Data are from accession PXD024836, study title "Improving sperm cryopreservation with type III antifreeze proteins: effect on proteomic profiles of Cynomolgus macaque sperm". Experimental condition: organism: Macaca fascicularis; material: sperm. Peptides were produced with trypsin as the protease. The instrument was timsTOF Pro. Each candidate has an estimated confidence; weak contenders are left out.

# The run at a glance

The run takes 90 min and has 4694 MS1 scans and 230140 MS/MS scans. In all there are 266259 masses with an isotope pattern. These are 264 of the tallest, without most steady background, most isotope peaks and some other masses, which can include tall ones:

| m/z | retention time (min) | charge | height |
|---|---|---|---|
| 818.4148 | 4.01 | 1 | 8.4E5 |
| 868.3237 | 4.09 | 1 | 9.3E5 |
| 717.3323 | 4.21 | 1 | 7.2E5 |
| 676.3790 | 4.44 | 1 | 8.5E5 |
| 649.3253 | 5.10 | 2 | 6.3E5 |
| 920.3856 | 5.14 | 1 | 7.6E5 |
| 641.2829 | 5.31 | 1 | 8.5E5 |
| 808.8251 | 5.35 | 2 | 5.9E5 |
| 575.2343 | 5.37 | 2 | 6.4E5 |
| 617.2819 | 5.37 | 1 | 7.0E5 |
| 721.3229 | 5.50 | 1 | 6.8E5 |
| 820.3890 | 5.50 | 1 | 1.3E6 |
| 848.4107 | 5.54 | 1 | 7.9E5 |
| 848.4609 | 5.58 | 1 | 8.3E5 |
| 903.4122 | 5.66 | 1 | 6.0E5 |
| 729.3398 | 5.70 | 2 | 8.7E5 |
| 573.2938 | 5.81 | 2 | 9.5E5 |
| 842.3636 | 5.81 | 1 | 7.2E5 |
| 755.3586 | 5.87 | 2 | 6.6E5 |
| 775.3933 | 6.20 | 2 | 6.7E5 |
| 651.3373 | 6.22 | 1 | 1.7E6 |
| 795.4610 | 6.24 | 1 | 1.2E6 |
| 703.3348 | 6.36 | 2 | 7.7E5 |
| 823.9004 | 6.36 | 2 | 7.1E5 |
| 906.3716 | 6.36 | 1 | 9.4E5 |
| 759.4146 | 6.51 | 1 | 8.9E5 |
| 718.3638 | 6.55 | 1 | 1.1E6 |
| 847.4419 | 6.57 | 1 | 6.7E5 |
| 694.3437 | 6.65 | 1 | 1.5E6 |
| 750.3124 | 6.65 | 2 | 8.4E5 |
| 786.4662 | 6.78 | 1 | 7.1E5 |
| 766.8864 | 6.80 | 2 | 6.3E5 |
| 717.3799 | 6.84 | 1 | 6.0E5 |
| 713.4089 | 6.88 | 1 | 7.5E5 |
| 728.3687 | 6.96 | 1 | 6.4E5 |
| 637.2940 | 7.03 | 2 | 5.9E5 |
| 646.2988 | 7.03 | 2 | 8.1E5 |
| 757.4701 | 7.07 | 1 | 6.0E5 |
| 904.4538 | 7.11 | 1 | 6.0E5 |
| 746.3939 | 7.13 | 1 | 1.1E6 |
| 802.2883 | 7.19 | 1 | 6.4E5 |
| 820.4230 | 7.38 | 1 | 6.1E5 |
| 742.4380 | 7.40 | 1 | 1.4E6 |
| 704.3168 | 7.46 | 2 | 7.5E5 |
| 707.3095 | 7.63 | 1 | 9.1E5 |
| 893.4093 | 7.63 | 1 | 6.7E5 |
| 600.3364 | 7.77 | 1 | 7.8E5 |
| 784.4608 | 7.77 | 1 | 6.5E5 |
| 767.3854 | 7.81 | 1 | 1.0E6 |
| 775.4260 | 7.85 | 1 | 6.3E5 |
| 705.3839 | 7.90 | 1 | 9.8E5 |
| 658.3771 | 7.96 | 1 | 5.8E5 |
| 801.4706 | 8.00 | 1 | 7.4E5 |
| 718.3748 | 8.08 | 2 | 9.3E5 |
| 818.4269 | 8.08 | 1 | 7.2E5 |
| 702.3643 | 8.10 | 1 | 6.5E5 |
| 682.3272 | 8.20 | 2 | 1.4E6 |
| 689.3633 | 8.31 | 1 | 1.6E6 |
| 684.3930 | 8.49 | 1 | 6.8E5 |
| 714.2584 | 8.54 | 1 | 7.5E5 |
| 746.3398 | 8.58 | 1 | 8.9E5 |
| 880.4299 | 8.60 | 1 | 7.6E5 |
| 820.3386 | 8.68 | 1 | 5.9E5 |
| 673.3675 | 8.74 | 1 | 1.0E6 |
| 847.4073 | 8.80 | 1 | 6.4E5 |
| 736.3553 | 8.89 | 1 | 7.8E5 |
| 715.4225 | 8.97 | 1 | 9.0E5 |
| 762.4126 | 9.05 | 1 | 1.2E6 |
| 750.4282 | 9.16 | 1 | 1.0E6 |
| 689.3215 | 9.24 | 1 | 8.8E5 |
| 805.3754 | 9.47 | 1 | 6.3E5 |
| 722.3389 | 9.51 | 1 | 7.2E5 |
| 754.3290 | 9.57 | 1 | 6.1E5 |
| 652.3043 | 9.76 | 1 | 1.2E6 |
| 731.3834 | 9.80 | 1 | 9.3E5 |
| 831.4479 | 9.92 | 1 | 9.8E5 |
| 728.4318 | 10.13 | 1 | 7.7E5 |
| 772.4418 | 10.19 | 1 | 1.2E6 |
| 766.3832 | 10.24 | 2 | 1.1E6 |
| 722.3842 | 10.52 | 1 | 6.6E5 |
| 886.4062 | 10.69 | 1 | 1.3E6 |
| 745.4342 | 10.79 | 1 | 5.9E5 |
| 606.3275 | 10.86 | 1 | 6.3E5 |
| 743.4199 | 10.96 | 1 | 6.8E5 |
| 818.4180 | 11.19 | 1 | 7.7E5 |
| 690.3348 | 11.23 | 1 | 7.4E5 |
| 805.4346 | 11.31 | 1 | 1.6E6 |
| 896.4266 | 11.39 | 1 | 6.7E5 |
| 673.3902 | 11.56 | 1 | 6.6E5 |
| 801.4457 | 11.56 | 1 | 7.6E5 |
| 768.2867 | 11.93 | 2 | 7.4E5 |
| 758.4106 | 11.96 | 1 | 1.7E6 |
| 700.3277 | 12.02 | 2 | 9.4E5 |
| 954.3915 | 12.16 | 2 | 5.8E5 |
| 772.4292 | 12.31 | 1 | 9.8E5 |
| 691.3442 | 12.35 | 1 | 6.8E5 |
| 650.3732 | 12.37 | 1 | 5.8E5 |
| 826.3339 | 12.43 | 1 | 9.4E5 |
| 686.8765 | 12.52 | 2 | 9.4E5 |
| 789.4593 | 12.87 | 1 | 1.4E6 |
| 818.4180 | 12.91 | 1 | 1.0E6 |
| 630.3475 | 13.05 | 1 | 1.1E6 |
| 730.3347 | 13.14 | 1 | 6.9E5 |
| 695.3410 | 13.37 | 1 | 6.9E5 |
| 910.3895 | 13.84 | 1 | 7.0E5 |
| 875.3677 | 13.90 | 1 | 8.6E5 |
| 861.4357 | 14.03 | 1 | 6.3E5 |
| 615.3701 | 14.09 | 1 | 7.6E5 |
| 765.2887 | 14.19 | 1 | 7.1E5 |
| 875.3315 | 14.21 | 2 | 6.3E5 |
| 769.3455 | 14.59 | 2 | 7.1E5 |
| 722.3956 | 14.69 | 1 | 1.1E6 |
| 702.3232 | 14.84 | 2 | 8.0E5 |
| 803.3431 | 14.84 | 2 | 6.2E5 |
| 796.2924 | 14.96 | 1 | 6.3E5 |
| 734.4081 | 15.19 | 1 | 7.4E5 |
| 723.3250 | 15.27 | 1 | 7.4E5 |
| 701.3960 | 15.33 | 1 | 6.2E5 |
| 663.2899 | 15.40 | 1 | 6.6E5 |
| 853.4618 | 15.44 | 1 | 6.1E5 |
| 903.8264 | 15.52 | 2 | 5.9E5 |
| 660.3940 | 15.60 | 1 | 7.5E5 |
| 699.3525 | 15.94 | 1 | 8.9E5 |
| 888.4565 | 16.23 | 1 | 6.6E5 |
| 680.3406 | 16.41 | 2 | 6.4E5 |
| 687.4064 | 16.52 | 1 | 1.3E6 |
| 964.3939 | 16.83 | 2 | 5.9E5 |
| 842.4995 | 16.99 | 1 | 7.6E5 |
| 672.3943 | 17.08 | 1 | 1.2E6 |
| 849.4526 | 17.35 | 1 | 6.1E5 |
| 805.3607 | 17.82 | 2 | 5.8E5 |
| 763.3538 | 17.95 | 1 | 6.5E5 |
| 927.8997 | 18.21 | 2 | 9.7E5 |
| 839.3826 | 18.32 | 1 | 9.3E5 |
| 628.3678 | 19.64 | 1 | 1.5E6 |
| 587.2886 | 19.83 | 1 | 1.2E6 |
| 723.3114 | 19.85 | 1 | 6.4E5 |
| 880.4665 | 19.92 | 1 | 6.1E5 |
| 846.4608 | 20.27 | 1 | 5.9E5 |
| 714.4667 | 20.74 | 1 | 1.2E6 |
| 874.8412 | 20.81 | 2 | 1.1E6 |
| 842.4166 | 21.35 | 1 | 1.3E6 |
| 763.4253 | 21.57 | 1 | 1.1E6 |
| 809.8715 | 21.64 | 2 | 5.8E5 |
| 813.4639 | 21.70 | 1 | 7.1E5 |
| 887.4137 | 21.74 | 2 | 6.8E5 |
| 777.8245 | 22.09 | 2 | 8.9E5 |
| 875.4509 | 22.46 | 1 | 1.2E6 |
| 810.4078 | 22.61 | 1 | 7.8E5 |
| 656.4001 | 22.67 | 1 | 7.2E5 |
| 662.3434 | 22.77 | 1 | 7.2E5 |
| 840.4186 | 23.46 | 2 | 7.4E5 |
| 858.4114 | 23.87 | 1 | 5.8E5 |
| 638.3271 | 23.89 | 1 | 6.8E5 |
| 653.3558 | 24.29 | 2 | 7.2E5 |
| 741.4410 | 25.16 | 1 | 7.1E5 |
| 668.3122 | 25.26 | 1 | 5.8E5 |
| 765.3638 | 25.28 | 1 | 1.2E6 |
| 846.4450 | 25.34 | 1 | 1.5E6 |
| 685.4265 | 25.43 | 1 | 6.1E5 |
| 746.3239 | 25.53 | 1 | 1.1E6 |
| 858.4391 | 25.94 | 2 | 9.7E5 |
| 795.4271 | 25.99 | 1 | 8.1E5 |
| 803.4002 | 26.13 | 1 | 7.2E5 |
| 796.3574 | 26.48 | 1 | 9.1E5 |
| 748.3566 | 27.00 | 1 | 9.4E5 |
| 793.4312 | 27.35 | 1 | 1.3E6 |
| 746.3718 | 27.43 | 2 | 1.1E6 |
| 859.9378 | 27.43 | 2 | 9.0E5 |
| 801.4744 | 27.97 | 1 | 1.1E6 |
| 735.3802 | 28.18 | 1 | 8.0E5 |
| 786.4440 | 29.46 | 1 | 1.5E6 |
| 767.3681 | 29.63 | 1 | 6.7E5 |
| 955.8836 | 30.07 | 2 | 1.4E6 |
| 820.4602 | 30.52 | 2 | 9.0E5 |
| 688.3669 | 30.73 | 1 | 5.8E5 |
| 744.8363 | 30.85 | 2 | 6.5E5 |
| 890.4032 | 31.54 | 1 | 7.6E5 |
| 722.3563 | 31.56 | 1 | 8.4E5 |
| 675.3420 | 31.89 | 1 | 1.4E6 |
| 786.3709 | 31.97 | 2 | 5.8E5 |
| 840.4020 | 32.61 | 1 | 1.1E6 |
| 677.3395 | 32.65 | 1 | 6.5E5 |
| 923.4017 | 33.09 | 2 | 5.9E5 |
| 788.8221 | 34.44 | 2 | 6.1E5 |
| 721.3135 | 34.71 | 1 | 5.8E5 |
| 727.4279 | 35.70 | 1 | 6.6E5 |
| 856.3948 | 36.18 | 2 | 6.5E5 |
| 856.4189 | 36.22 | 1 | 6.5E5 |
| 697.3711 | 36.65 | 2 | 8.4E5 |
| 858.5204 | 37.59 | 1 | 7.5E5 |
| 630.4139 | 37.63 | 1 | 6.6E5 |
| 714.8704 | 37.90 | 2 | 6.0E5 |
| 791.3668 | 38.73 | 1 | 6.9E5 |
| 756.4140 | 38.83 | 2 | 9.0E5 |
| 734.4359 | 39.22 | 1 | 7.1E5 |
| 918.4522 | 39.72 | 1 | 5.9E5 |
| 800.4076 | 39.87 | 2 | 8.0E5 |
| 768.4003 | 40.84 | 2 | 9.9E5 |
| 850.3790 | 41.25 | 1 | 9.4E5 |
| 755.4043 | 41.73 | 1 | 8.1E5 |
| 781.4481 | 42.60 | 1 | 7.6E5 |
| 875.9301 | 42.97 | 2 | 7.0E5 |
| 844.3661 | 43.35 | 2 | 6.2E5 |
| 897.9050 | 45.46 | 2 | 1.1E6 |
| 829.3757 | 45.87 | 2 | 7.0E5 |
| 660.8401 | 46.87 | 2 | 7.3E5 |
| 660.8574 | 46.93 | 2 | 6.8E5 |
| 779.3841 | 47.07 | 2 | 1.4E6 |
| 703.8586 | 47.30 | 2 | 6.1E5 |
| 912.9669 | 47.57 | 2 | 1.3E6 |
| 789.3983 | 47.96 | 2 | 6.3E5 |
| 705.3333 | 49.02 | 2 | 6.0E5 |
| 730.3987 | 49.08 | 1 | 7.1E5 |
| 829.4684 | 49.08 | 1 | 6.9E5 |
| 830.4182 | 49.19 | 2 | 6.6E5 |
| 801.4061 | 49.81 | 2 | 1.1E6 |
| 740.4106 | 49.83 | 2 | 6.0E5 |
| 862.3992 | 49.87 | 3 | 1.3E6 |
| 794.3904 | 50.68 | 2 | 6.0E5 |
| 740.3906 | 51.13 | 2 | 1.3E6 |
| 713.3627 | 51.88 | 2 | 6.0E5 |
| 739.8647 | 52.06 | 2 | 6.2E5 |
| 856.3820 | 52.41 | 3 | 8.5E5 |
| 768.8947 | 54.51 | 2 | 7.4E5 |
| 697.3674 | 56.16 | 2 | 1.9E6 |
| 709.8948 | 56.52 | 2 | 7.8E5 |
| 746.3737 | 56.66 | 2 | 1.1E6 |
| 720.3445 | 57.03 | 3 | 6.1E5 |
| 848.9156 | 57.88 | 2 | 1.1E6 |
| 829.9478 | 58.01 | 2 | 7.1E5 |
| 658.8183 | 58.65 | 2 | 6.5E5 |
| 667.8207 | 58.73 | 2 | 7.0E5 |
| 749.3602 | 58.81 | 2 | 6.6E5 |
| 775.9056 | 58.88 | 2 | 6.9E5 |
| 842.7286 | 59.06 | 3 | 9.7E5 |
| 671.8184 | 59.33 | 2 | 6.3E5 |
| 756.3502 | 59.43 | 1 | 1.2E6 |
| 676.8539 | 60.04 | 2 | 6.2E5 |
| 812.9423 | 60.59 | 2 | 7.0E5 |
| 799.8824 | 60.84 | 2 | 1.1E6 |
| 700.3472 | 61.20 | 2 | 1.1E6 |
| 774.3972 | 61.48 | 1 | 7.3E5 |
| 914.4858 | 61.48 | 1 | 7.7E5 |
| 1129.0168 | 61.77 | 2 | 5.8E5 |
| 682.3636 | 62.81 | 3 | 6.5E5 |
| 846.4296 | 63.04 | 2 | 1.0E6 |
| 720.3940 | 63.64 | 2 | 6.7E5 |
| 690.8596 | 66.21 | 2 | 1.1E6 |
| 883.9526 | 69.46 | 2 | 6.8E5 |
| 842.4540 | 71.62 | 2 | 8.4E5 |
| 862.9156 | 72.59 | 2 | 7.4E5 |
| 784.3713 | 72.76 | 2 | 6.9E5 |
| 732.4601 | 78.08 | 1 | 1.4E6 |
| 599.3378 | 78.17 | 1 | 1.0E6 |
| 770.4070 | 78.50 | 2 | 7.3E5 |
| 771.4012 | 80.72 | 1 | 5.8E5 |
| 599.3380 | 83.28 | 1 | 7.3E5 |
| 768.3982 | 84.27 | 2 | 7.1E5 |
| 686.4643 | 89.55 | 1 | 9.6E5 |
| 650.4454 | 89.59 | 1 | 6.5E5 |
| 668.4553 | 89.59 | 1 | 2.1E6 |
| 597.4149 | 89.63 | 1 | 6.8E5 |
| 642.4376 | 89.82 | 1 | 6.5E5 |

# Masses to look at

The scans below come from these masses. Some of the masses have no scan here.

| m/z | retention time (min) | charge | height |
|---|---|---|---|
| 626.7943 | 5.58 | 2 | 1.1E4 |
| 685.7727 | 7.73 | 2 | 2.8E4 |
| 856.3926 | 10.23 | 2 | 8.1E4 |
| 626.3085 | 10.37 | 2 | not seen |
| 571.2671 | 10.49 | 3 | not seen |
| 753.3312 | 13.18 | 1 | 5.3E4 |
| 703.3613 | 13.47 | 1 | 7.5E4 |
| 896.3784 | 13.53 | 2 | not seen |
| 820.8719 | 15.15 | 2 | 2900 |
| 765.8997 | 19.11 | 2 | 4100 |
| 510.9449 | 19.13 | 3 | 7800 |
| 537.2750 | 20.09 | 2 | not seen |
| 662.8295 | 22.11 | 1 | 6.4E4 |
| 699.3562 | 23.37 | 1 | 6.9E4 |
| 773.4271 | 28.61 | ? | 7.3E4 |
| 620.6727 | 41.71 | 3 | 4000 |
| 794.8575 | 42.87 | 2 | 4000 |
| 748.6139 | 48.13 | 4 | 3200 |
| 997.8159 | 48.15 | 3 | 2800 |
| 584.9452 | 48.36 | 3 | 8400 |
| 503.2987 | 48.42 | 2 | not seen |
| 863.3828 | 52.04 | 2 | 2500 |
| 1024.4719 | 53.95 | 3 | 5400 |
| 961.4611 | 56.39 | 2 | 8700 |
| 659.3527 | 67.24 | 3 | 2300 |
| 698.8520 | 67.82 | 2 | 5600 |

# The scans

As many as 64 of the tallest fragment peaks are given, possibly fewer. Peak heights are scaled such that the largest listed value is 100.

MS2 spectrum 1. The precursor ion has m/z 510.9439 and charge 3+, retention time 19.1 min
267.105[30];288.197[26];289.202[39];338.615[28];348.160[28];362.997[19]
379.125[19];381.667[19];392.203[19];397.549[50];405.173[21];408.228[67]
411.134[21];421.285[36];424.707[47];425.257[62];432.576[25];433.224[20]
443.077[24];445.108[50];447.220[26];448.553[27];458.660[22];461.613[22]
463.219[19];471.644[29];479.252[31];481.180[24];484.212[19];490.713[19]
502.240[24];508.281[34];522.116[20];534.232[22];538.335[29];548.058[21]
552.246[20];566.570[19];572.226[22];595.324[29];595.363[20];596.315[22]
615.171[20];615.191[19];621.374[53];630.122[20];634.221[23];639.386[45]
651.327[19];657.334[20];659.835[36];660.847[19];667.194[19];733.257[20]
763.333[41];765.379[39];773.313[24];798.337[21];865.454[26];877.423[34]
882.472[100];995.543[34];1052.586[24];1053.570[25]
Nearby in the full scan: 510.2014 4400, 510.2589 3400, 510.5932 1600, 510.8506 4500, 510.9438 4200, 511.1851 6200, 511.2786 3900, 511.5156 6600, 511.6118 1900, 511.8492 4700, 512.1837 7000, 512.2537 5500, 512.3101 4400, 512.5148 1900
Peak annotations: y2 +IR at 288.197, y3 +H at 425.257, y4 +I at 538.335, y5 +T at 639.386, y7 +NE at 882.472, y8 +L at 995.543, y9 +G at 1052.586, y10²⁺ +H at 595.324, y11²⁺ +E at 659.835, b4 at 479.252, y3-NH3 at 408.228, y5-H2O at 621.374, y7-NH3 at 865.454, y7-NH3²⁺ at 433.224, y11-NH3²⁺ at 651.327
Assignment: LVEHGLNETIHIR
Confidence: 99%

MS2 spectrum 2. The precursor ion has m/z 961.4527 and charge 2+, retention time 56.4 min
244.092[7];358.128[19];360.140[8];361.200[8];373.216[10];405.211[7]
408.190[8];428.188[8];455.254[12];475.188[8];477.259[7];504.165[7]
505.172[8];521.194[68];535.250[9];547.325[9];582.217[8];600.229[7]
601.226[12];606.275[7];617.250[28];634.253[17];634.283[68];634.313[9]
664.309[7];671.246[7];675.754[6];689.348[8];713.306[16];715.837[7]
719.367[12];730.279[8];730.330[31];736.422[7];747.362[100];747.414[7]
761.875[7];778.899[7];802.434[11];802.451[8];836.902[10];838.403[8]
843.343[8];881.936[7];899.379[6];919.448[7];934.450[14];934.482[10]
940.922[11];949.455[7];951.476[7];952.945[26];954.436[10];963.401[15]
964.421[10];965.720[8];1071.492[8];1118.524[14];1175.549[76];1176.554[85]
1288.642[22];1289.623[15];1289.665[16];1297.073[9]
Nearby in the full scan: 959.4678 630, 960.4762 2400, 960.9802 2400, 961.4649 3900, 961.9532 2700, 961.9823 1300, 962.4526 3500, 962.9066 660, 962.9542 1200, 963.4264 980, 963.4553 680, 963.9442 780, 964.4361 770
Peak annotations: y4 at 535.250, y8 at 949.455, y10 +PE at 1175.549, y11 +L at 1288.642, b3 +NNE at 358.128, b4 +Y at 521.194, b5 +L at 634.283, b6 +L at 747.362, y14-H2O²⁺ at 838.403, b4-NH3 at 504.165, b5-NH3 at 617.250, b6-NH3 at 730.330, a6 at 719.367, prec-NH3²⁺ at 952.945, NE internal at 244.092, y10 isotope at 1176.554
Assignment: NNEYLLPESVDLEC[+57.0215]VK
Confidence: 90%

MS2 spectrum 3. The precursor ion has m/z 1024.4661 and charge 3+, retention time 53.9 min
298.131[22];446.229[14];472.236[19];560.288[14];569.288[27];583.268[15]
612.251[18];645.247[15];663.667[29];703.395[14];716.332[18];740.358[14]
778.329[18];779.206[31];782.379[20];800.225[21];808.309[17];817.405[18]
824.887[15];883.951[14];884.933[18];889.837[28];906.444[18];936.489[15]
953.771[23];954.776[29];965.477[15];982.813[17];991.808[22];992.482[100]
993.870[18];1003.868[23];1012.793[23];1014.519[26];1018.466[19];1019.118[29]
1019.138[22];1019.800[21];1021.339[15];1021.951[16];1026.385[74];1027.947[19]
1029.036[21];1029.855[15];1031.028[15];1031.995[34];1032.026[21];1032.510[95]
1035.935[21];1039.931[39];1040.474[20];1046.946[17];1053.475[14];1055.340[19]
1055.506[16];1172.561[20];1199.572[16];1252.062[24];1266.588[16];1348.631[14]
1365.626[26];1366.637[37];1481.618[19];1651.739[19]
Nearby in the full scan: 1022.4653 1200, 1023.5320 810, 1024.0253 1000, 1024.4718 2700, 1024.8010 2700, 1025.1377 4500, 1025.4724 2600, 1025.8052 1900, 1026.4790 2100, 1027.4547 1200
Peak annotations: y5 at 569.288, y18²⁺ at 1040.474, b4 at 472.236, b21²⁺ at 1252.062, y10-H3PO4²⁺ at 560.288, b5-NH3 at 583.268, prec-H3PO4³⁺ at 991.808, prec-H2O³⁺ at 1018.466
Assignment: VDKEQQTYFSESEIVAIS[+79.9663]RPDSSFTK
Confidence: 40%
Other candidates: VDKEQQTYFSES[+79.9663]EIVAISRPDSSFTK, probability 5%
Same sequence; the site is what is uncertain.

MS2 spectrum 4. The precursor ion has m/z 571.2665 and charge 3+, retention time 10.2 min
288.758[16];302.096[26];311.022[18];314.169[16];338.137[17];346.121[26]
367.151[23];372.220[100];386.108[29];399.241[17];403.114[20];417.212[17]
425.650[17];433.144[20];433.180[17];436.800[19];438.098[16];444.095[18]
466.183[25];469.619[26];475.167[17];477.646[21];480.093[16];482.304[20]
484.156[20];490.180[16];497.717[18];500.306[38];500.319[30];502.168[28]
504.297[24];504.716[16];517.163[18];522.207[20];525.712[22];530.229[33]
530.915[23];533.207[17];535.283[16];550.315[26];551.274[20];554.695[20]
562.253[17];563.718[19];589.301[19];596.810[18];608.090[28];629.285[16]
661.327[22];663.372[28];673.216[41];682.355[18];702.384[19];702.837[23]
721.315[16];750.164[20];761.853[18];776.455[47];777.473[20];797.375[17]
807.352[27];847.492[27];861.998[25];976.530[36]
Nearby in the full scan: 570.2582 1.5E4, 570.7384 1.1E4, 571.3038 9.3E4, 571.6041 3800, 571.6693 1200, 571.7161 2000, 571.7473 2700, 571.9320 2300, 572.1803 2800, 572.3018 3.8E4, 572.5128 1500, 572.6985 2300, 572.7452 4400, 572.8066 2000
Peak annotations: y4 at 372.220, y5 +K at 500.319, y6 +Y at 663.372, y7 +L at 776.455, y8 +A at 847.492, y9 +E at 976.530, y11²⁺ +SE at 596.810, y12²⁺ +E at 661.327, y13-H2O²⁺ at 702.837, b5-H2O at 502.168, EAL internal at 314.169, DTE internal at 346.121
Assignment: SSDTESEEALYKPGAK
Confidence: 99%

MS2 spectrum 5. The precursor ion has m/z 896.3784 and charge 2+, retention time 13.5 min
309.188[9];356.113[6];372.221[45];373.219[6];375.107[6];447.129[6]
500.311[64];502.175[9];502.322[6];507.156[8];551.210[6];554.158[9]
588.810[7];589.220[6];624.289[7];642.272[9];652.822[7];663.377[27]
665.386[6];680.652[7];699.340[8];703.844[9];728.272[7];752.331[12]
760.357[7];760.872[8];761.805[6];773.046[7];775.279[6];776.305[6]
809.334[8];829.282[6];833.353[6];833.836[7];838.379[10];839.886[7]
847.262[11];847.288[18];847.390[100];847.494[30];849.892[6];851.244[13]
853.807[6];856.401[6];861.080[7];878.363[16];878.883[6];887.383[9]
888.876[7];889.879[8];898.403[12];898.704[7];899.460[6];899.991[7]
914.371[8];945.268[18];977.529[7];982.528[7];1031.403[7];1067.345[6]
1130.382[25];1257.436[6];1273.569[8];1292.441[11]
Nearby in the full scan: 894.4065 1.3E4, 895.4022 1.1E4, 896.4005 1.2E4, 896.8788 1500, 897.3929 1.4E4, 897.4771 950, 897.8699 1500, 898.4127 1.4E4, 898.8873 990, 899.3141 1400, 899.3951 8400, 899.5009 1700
Peak annotations: y4 at 372.221, y5 +K at 500.311, y6 +Y at 663.377, y8 +AL at 847.494, b8 at 945.268, b11 +ALY at 1292.441, y14-H3PO4²⁺ at 760.357, b5-H2O at 502.175, b8-H3PO4 at 847.288, b10-H3PO4 at 1031.403, prec-H3PO4²⁺ at 847.390, prec-H2O²⁺ at 887.383
Assignment: SSDTES[+79.9663]EEALYKPGAK
Confidence: 45%
Other candidates: SSDT[+79.9663]ESEEALYKPGAK, probability 25%; S[+79.9663]SDTESEEALYKPGAK, probability 10%; SS[+79.9663]DTESEEALYKPGAK, probability 5%
Same sequence; the site is what is uncertain.

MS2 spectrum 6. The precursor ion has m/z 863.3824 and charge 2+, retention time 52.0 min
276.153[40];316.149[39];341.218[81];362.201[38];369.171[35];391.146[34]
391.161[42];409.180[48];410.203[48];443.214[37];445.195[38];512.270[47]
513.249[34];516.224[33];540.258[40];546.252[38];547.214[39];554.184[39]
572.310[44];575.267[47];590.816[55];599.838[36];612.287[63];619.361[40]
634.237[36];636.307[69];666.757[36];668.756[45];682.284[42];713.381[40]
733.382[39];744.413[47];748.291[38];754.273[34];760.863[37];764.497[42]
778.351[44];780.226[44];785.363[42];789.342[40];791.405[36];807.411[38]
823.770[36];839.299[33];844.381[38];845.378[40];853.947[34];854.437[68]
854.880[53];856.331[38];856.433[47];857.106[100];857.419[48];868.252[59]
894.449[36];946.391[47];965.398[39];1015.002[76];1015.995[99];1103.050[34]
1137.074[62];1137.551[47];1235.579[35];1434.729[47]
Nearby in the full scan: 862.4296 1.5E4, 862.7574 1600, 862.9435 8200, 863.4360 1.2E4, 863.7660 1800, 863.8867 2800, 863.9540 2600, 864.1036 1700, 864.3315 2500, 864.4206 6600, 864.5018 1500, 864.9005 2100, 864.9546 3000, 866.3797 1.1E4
Peak annotations: y2 +EK at 276.153, y5 +LVM at 619.361, y6 +N at 733.382, prec-NH3²⁺ at 854.880
Assignment: PDDYSTQWNLVMEK
Confidence: 35%

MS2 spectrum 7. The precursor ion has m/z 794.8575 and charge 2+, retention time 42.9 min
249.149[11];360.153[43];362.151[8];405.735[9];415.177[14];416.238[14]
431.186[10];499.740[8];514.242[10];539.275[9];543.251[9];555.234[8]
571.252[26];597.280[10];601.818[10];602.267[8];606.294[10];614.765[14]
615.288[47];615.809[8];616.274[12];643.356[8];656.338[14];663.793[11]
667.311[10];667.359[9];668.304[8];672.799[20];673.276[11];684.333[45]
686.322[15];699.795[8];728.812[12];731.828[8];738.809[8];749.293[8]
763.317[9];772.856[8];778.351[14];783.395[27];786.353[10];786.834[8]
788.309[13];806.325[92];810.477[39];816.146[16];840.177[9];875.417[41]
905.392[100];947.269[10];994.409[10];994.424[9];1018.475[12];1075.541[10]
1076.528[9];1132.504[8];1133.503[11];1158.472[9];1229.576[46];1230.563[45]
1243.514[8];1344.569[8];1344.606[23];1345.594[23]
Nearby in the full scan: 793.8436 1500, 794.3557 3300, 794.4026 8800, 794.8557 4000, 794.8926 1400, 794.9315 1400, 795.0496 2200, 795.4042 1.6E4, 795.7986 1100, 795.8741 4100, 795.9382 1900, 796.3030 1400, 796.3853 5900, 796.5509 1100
Peak annotations: y6 at 749.293, y7 +G at 806.325, y8 +V at 905.392, y9 +I at 1018.475, y10 +N at 1132.504, y11 +P at 1229.576, y11²⁺ at 615.288, y12 +D at 1344.606, y12²⁺ at 672.799, b3 +IMD at 360.153, b5 +PN at 571.252, b6 +I at 684.333, b7 +V at 783.395, b11²⁺ at 597.280, y7-H2O at 788.309, y12-H2O²⁺ at 663.793, b6-NH3 at 667.311, a5 at 543.251, a6 at 656.338, prec-NH3²⁺ at 786.353, y10 isotope at 1133.503
Assignment: IMDPNIVGSEHYDV
Confidence: 90%

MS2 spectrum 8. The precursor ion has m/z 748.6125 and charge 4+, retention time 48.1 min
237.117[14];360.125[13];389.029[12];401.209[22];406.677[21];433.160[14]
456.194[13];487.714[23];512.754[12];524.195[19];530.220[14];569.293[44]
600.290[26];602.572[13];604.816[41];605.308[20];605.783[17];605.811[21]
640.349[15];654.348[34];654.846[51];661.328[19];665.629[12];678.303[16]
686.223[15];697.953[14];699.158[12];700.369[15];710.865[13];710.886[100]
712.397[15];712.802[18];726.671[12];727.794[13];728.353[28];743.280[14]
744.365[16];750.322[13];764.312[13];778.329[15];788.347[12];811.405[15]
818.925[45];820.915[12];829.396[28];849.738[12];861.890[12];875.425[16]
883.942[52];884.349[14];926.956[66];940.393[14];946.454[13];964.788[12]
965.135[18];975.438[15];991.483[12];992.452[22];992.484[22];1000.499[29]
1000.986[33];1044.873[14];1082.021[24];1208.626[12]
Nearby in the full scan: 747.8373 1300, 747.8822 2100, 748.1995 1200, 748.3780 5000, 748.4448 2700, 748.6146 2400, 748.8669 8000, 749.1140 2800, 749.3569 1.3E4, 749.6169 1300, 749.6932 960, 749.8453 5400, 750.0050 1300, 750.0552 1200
Peak annotations: y5 at 569.293, y9²⁺ at 512.754, y11 +AI at 1208.626, y11²⁺ at 604.816, y12²⁺ +V at 654.348, y13²⁺ +I at 710.886, y15²⁺ +SE at 818.925, y17²⁺ +SE at 926.956, y18²⁺ +F at 1000.499, y19²⁺ +Y at 1082.021, y25³⁺ at 964.788, b5 at 600.290, b6 +Q at 728.353, b7 +T at 829.396, b8 +Y at 992.484, b11²⁺ +FSE at 678.303, y18-H2O²⁺ at 991.483, b7-H2O at 811.405, b8-NH3 at 975.438, b12-H2O²⁺ at 712.802, prec-NH3⁴⁺ at 744.365, y12²⁺ isotope at 654.846
Assignment: VDKEQQTYFSESEIVAISRPDSSFTK
Confidence: 90%

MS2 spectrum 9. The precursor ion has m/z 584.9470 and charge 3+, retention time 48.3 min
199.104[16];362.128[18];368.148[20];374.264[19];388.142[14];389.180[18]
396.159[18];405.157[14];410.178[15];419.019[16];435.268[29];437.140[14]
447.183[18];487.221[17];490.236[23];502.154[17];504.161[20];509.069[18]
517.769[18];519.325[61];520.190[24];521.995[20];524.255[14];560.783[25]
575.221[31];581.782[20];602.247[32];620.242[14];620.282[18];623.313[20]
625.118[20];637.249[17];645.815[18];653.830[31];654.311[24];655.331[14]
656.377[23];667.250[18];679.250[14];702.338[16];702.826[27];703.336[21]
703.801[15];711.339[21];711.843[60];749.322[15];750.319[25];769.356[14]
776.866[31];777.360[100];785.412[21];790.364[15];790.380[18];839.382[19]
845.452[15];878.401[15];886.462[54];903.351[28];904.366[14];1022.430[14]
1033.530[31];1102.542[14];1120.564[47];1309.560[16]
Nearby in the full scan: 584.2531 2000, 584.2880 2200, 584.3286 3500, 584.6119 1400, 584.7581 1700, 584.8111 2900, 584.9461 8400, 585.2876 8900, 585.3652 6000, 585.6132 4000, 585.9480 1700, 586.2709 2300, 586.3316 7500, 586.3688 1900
Peak annotations: y4 at 519.325, y5 +H at 656.377, y6 +E at 785.412, y7 +T at 886.462, y8 +F at 1033.530, y9 +S at 1120.564, y9²⁺ at 560.783, y10²⁺ +W at 653.830, y11²⁺ +D at 711.339, y12²⁺ +M at 776.866, b4 at 447.183, y9-H2O at 1102.542, y11-H2O²⁺ at 702.338, y11-NH3²⁺ at 702.826, TEH internal at 368.148
Assignment: SLMDWSFTEHFKPK
Confidence: 99%

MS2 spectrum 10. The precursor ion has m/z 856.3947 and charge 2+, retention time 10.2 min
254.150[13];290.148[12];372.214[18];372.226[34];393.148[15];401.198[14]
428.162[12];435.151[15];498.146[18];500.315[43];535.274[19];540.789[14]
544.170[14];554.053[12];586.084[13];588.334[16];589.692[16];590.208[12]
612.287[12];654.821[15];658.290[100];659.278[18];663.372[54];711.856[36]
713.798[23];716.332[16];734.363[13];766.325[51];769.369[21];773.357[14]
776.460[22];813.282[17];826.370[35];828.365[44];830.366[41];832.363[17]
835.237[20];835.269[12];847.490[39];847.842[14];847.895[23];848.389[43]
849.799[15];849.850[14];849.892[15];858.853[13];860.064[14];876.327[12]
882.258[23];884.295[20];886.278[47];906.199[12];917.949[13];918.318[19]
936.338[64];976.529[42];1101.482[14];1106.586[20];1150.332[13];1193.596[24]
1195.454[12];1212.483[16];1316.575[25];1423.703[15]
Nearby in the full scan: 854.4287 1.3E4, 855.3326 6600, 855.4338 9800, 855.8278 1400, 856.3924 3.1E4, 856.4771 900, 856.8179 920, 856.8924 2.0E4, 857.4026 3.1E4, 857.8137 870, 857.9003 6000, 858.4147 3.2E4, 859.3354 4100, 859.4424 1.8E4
Same neutral mass as scan 4, at another charge and at about the same time. Shared peaks include that scan's y4, y5, y6, y7, y8 and y9.
Peak annotations: y4 at 372.226, y5 +K at 500.315, y6 +Y at 663.372, y7 +L at 776.460, y8 +A at 847.490, y9 +E at 976.529, y13²⁺ at 711.856, y14²⁺ +D at 769.369, b9 at 936.338, b11 +LY at 1212.483, b9-H2O at 918.318, prec-NH3²⁺ at 847.895, prec-NH3²⁺ isotope at 848.389
Assignment: SSDTESEEALYKPGAK
Confidence: 99%

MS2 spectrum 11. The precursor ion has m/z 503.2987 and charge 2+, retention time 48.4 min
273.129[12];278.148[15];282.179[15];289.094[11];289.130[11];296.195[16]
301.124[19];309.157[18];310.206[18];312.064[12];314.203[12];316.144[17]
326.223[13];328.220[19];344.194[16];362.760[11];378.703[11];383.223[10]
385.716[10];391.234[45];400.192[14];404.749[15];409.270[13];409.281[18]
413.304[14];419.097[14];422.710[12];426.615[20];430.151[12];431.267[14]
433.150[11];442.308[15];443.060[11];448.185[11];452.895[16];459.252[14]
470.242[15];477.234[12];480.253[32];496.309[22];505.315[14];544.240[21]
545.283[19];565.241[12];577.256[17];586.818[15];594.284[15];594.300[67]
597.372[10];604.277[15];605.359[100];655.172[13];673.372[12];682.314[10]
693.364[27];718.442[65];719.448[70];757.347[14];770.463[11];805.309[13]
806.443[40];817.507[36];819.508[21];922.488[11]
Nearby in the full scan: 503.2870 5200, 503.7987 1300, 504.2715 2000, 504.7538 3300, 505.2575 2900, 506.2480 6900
Peak annotations: y2 +MK at 278.148, y3 +L at 391.234, y5 +TI at 605.359, y6 +I at 718.442, y7 +V at 817.507, b4-H2O at 383.223, VIT-H2O internal at 296.195, ITI-H2O internal at 310.206, VIT internal at 314.203, ITI internal at 328.220
Assignment: TSVITILMK
Confidence: 80%

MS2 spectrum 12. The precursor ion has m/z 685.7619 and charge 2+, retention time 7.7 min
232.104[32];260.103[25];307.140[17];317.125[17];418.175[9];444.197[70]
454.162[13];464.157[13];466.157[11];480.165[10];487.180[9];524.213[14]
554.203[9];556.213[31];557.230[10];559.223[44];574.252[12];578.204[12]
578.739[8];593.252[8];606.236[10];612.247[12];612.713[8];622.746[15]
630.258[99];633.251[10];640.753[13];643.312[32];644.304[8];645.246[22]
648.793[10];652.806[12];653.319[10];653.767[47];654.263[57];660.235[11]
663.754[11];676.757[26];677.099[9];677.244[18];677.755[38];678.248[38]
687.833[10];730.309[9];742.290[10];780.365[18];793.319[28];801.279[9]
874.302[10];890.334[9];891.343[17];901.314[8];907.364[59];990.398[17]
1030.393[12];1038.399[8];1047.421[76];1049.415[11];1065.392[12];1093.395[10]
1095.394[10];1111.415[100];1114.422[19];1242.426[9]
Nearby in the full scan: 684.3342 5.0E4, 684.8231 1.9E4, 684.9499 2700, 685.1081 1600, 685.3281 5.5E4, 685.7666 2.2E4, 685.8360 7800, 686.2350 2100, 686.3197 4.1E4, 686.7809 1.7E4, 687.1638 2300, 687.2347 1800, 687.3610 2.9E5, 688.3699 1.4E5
Peak annotations: y2 +C[+57.0215]K at 307.140, y3 +H at 444.197, y4 +D at 559.223, y5 +A at 630.258, y6 +Y at 793.319, y7 +N at 907.364, y9 +GM[+15.9949] at 1111.415, y9²⁺ at 556.213, b2 +C[+57.0215]V at 260.103, b3 +G at 317.125, b4 +M[+15.9949] at 464.157, b5 +N at 578.204, b10²⁺ at 612.713, y5-H2O at 612.247, y7-NH3 at 890.334, y8-CH4SO at 990.398, y9-CH4SO at 1047.421, y9-H2O at 1093.395, y9-CH4SO²⁺ at 524.213, prec-H2O²⁺ at 676.757, prec-NH3²⁺ at 677.244
Assignment: C[+57.0215]VGM[+15.9949]NYADHC[+57.0215]K
Confidence: 99%

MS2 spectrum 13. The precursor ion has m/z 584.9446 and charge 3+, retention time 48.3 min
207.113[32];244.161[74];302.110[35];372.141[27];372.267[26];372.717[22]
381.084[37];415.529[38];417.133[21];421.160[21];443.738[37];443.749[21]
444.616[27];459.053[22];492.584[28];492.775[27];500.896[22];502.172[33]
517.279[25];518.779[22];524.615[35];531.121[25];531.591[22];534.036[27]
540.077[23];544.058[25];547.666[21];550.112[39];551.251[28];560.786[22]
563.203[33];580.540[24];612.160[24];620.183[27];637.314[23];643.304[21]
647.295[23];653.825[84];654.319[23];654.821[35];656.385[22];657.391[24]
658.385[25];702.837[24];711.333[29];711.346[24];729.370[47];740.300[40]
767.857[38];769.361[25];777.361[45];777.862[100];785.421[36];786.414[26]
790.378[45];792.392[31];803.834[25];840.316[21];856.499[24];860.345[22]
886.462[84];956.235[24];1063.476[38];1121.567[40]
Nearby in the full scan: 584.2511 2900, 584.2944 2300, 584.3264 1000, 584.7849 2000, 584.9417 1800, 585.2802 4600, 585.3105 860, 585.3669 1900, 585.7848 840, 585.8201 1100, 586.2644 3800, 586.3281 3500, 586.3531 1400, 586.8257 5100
Same precursor as scan 9 and at about the same time. The peaks in common include that scan's y5, y6, y7, y9²⁺, y10²⁺ and y11²⁺.
Peak annotations: y2 +PK at 244.161, y3 +K at 372.267, y5 +HF at 656.385, y6 +E at 785.421, y7 +T at 886.462, y7²⁺ at 443.738, y8²⁺ +F at 517.279, y9²⁺ +S at 560.786, y10²⁺ +W at 653.825, y11²⁺ +D at 711.346, y11-NH3²⁺ at 702.837, y12-H2O²⁺ at 767.857
Assignment: SLMDWSFTEHFKPK
Confidence: 99%

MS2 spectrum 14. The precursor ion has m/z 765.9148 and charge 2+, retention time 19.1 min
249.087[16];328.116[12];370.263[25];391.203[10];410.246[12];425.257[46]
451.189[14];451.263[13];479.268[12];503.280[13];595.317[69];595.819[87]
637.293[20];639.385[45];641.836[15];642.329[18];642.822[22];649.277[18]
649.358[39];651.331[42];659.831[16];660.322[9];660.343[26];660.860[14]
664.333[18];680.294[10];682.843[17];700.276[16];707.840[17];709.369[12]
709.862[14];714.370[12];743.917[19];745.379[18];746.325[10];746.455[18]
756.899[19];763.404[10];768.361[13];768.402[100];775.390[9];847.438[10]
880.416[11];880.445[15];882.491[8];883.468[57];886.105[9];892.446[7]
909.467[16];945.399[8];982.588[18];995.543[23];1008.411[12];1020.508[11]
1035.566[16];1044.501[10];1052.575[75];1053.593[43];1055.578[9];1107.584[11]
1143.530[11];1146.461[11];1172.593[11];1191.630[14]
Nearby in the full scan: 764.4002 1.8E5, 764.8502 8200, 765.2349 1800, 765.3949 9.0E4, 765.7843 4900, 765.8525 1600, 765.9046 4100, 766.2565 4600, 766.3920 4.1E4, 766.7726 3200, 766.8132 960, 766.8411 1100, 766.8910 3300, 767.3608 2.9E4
Same neutral mass as scan 1, in a different charge state and at about the same time. Shared peaks include scan 1's y3, y5, y8, y9, y10²⁺ and y11²⁺.
Peak annotations: y3 +HIR at 425.257, y5 +TI at 639.385, y8 +LNE at 995.543, y9 +G at 1052.575, y10²⁺ +H at 595.317, y11²⁺ +E at 659.831, y12²⁺ +V at 709.369, b6 at 649.358, b7 +N at 763.404, b8 +E at 892.446, y9-NH3 at 1035.566, y10-NH3 at 1172.593, y11-NH3²⁺ at 651.331, b7-H2O at 745.379, prec-H2O²⁺ at 756.899, y10²⁺ isotope at 595.819
Assignment: LVEHGLNETIHIR
Confidence: 99%

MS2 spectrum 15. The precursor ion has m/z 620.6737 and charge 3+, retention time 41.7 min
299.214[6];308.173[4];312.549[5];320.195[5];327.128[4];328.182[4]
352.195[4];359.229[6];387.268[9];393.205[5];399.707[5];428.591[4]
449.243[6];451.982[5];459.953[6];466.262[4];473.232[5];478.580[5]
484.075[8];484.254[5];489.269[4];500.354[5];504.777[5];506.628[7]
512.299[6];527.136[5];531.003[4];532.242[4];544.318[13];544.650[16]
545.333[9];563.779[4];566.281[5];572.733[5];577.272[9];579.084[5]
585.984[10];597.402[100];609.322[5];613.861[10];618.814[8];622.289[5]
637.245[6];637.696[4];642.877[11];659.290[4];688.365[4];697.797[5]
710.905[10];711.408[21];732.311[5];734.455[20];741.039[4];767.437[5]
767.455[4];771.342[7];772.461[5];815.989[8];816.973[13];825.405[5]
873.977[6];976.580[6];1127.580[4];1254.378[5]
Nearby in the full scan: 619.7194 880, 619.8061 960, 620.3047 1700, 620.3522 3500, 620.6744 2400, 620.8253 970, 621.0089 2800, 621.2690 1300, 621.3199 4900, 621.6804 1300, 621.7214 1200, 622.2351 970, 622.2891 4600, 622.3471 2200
Peak annotations: y3 +LVR at 387.268, y4 +L at 500.354, y5 +P at 597.402, y6 +H at 734.455, y8 +EL at 976.580, y9²⁺ +I at 545.333, y10²⁺ +H at 613.861, y12²⁺ +HG at 710.905, y13²⁺ +I at 767.455, y14²⁺ +P at 815.989, y14³⁺ at 544.318, b3 +NDP at 327.128, b5 +IH at 577.272, b7 +GH at 771.342, b10²⁺ +IEL at 563.779, y6-NH3²⁺ at 359.229, y14³⁺ isotope at 544.650
Assignment: NDPIHGHIELHPLLVR
Confidence: 99%

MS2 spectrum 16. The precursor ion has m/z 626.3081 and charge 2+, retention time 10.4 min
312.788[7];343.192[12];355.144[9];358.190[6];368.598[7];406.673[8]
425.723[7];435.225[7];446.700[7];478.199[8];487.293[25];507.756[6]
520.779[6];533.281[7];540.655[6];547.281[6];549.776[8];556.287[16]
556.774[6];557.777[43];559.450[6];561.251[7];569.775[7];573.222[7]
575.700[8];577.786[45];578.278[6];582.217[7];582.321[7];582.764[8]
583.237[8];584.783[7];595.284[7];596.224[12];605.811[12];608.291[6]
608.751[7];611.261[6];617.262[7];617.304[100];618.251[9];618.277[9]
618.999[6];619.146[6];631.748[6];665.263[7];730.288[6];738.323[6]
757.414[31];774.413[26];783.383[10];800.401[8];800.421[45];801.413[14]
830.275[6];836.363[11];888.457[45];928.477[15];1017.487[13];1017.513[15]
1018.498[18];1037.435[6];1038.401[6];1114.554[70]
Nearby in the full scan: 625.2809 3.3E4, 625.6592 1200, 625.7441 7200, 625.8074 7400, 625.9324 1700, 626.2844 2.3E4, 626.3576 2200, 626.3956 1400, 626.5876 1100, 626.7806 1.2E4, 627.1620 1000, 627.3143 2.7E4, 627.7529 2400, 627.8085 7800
Peak annotations: y4 at 487.293, y6 +WT at 774.413, y7 +N at 888.457, y8 +E at 1017.513, y9 +P at 1114.554, y9²⁺ at 557.777, b4 at 478.199, prec-H2O²⁺ at 617.304, TLQ internal at 343.192
Assignment: HPENWTLQAR
Confidence: 99%

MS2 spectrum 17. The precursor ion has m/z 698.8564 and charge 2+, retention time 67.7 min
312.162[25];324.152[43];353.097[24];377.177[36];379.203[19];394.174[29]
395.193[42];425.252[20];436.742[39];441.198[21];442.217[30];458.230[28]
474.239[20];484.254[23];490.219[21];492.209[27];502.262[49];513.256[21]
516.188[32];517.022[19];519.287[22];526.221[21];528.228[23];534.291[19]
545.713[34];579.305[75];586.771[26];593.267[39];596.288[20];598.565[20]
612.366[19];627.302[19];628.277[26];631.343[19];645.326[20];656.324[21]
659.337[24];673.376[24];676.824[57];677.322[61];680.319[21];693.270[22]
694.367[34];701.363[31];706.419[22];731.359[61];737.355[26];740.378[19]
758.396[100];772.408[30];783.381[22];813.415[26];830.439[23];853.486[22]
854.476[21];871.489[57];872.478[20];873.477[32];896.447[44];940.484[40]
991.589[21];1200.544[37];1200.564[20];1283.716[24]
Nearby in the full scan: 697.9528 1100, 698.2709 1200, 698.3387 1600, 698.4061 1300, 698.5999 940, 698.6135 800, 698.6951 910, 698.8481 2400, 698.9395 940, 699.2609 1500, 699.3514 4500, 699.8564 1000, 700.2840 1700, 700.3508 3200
Peak annotations: y3 +TGF at 324.152, y4 +A at 395.193, y9 at 896.447, b7 at 659.337, b8 +V at 758.396, b9 +L at 871.489, y4-H2O at 377.177, b9-H2O at 853.486, b9-NH3 at 854.476
Assignment: LSTAQSAVLMATGF
Confidence: 85%

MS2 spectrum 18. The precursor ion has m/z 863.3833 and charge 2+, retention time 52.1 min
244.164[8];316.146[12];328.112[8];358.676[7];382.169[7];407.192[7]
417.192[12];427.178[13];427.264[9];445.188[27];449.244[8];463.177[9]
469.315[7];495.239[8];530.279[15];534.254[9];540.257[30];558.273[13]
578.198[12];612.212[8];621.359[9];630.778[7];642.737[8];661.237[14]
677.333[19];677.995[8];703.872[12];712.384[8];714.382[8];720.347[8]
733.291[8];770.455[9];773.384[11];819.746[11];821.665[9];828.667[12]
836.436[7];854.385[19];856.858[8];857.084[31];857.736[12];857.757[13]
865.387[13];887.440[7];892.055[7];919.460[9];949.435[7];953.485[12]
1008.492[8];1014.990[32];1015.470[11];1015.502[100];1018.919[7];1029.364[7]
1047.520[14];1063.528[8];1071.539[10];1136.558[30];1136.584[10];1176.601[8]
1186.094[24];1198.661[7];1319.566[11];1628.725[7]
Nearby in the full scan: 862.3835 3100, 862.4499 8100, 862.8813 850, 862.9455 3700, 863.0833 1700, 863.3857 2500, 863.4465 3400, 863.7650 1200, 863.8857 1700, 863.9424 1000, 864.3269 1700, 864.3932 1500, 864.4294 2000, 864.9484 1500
Peak annotations: y3 +MEK at 407.192, y7 at 919.460, y8 +Q at 1047.520, y13 at 1628.725, b3 +PDD at 328.112, b5 +YS at 578.198, b11 at 1319.566, b6-H2O at 661.237, prec-H2O²⁺ at 854.385
Assignment: PDDYSTQWNLVMEK
Confidence: 85%

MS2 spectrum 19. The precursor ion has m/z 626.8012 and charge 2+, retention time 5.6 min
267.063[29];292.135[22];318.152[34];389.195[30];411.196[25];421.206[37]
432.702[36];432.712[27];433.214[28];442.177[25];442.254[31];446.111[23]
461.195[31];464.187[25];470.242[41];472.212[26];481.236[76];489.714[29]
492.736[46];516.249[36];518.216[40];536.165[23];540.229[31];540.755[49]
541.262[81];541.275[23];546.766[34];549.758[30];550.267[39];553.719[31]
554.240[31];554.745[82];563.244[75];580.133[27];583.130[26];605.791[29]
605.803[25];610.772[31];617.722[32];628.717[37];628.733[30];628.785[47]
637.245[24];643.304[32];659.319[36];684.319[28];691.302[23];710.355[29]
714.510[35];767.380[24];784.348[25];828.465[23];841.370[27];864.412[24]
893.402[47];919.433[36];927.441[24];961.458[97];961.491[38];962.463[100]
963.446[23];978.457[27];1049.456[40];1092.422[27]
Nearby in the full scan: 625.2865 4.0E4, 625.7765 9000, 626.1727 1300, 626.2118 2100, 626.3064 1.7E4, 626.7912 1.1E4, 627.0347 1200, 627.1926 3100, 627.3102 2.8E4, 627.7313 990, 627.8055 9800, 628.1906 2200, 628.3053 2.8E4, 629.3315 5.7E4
Peak annotations: y5 at 541.275, y7 +PE at 767.380, y8 +P at 864.412, y8²⁺ at 432.712, y9 +P at 961.458, y9²⁺ at 481.236, y10²⁺ +H at 549.758, b3 +PGH at 292.135, b4 +P at 389.195, b10 at 963.446, y10-H2O²⁺ at 540.755, y10-NH3²⁺ at 541.262, y8²⁺ isotope at 433.214, y9 isotope at 962.463
Assignment: PGHPPPEPGPDR
Confidence: 40%

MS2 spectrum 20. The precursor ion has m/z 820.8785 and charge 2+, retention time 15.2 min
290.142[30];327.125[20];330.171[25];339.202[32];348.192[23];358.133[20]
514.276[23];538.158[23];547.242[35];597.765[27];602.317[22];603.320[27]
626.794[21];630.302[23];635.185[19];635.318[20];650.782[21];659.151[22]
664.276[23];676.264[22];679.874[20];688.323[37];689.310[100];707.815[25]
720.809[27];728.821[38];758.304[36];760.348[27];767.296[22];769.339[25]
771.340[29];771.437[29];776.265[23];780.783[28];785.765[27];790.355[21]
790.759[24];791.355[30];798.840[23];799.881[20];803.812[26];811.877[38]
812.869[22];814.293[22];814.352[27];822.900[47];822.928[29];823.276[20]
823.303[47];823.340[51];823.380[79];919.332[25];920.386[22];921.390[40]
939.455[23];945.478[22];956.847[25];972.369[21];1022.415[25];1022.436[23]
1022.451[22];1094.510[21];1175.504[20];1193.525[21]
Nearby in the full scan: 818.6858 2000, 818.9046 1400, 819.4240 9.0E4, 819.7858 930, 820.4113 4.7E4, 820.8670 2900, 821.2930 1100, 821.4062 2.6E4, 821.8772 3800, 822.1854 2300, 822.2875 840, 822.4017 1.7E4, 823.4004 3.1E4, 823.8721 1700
Peak annotations: y4 at 547.242, y6 +AA at 689.310, y7 +A at 760.348, y8 +C[+57.0215] at 920.386, y12²⁺ at 728.821, b3 +ALY at 348.192, b10 at 1094.510, y10-NH3 at 1175.504, b5-H2O at 602.317, b5-NH3 at 603.320, prec-H2O²⁺ at 811.877
Assignment: ALYTK[+43.0058]TC[+57.0215]AAANEER
Confidence: 40%

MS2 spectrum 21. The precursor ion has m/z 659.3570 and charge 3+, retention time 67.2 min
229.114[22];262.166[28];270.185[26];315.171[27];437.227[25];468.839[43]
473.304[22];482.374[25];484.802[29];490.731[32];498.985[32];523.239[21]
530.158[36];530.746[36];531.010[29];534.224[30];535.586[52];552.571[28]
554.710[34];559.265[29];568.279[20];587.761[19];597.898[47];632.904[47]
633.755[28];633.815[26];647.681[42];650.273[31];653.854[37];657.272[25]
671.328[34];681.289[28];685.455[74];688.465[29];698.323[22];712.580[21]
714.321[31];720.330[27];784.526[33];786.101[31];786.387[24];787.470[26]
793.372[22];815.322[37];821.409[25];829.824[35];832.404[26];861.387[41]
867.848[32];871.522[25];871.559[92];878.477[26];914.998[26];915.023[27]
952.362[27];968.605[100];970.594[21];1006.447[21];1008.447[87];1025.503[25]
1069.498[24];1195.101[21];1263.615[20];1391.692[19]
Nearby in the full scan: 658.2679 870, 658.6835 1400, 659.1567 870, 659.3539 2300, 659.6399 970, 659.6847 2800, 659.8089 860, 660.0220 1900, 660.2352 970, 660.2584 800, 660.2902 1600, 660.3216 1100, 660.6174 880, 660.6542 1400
Peak annotations: y5 at 473.304, y7 +VL at 685.455, y8 +V at 784.526, y9 +S at 871.559, y10 +P at 968.605, y10²⁺ at 484.802, y17²⁺ at 914.998, b7 at 861.387, b8 +F at 1008.447, b10-H2O²⁺ at 587.761, b15-H2O²⁺ at 821.409
Assignment: FYGLHQDFPSVVLVGLGK
Confidence: 90%

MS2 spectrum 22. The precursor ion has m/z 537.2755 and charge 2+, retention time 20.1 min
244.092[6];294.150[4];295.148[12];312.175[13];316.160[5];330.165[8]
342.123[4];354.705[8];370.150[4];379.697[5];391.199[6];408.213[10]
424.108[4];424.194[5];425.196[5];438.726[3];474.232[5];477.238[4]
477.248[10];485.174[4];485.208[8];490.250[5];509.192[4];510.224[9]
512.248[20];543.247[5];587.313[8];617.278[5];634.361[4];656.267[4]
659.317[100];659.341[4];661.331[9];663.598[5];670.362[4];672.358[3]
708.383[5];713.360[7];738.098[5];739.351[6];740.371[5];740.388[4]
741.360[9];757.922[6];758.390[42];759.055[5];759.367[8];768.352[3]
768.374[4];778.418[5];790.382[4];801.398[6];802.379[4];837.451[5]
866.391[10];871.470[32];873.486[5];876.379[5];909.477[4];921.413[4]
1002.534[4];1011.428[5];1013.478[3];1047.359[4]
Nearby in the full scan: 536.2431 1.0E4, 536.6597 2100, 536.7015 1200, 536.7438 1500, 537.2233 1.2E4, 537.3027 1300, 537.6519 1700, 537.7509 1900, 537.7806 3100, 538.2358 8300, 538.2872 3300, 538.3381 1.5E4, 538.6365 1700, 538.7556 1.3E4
Peak annotations: y2 +HR at 312.175, y4 +AE at 512.248, y5 +F at 659.317, y5²⁺ at 330.165, y6 +V at 758.390, y6²⁺ at 379.697, y7 +L at 871.470, b3 +AML at 316.160, y2-NH3 at 295.148, y3-NH3 at 424.194, y6-H2O at 740.388, y6-NH3 at 741.360, FAEH internal at 485.208
Assignment: AMLVFAEHR
Confidence: 99%

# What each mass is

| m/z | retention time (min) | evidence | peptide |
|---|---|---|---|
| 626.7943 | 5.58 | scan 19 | PGHPPPEPGPDR (only a guess) |
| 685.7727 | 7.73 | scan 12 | C[+57.0215]VGM[+15.9949]NYADHC[+57.0215]K |
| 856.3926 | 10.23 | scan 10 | SSDTESEEALYKPGAK |
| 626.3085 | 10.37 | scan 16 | HPENWTLQAR |
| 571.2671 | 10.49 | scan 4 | SSDTESEEALYKPGAK |
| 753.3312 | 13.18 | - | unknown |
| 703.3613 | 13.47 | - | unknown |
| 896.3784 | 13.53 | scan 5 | SSDTES[+79.9663]EEALYKPGAK (site uncertain) |
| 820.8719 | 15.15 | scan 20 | ALYTK[+43.0058]TC[+57.0215]AAANEER (only a guess) |
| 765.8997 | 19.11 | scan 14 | LVEHGLNETIHIR |
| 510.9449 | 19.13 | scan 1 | LVEHGLNETIHIR |
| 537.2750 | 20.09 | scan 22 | AMLVFAEHR |
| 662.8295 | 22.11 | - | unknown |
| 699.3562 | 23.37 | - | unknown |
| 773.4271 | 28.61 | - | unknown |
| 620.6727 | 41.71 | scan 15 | NDPIHGHIELHPLLVR |
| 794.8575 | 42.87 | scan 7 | IMDPNIVGSEHYDV |
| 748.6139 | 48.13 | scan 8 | VDKEQQTYFSESEIVAISRPDSSFTK |
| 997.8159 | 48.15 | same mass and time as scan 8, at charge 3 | VDKEQQTYFSESEIVAISRPDSSFTK |
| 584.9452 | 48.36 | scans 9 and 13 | SLMDWSFTEHFKPK |
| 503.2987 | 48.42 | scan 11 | TSVITILMK (uncertain) |
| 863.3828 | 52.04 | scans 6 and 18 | PDDYSTQWNLVMEK |
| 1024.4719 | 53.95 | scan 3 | VDKEQQTYFSESEIVAIS[+79.9663]RPDSSFTK (only a guess) |
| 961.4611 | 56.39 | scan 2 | NNEYLLPESVDLEC[+57.0215]VK |
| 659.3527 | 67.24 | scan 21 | FYGLHQDFPSVVLVGLGK |
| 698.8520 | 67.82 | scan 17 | LSTAQSAVLMATGF |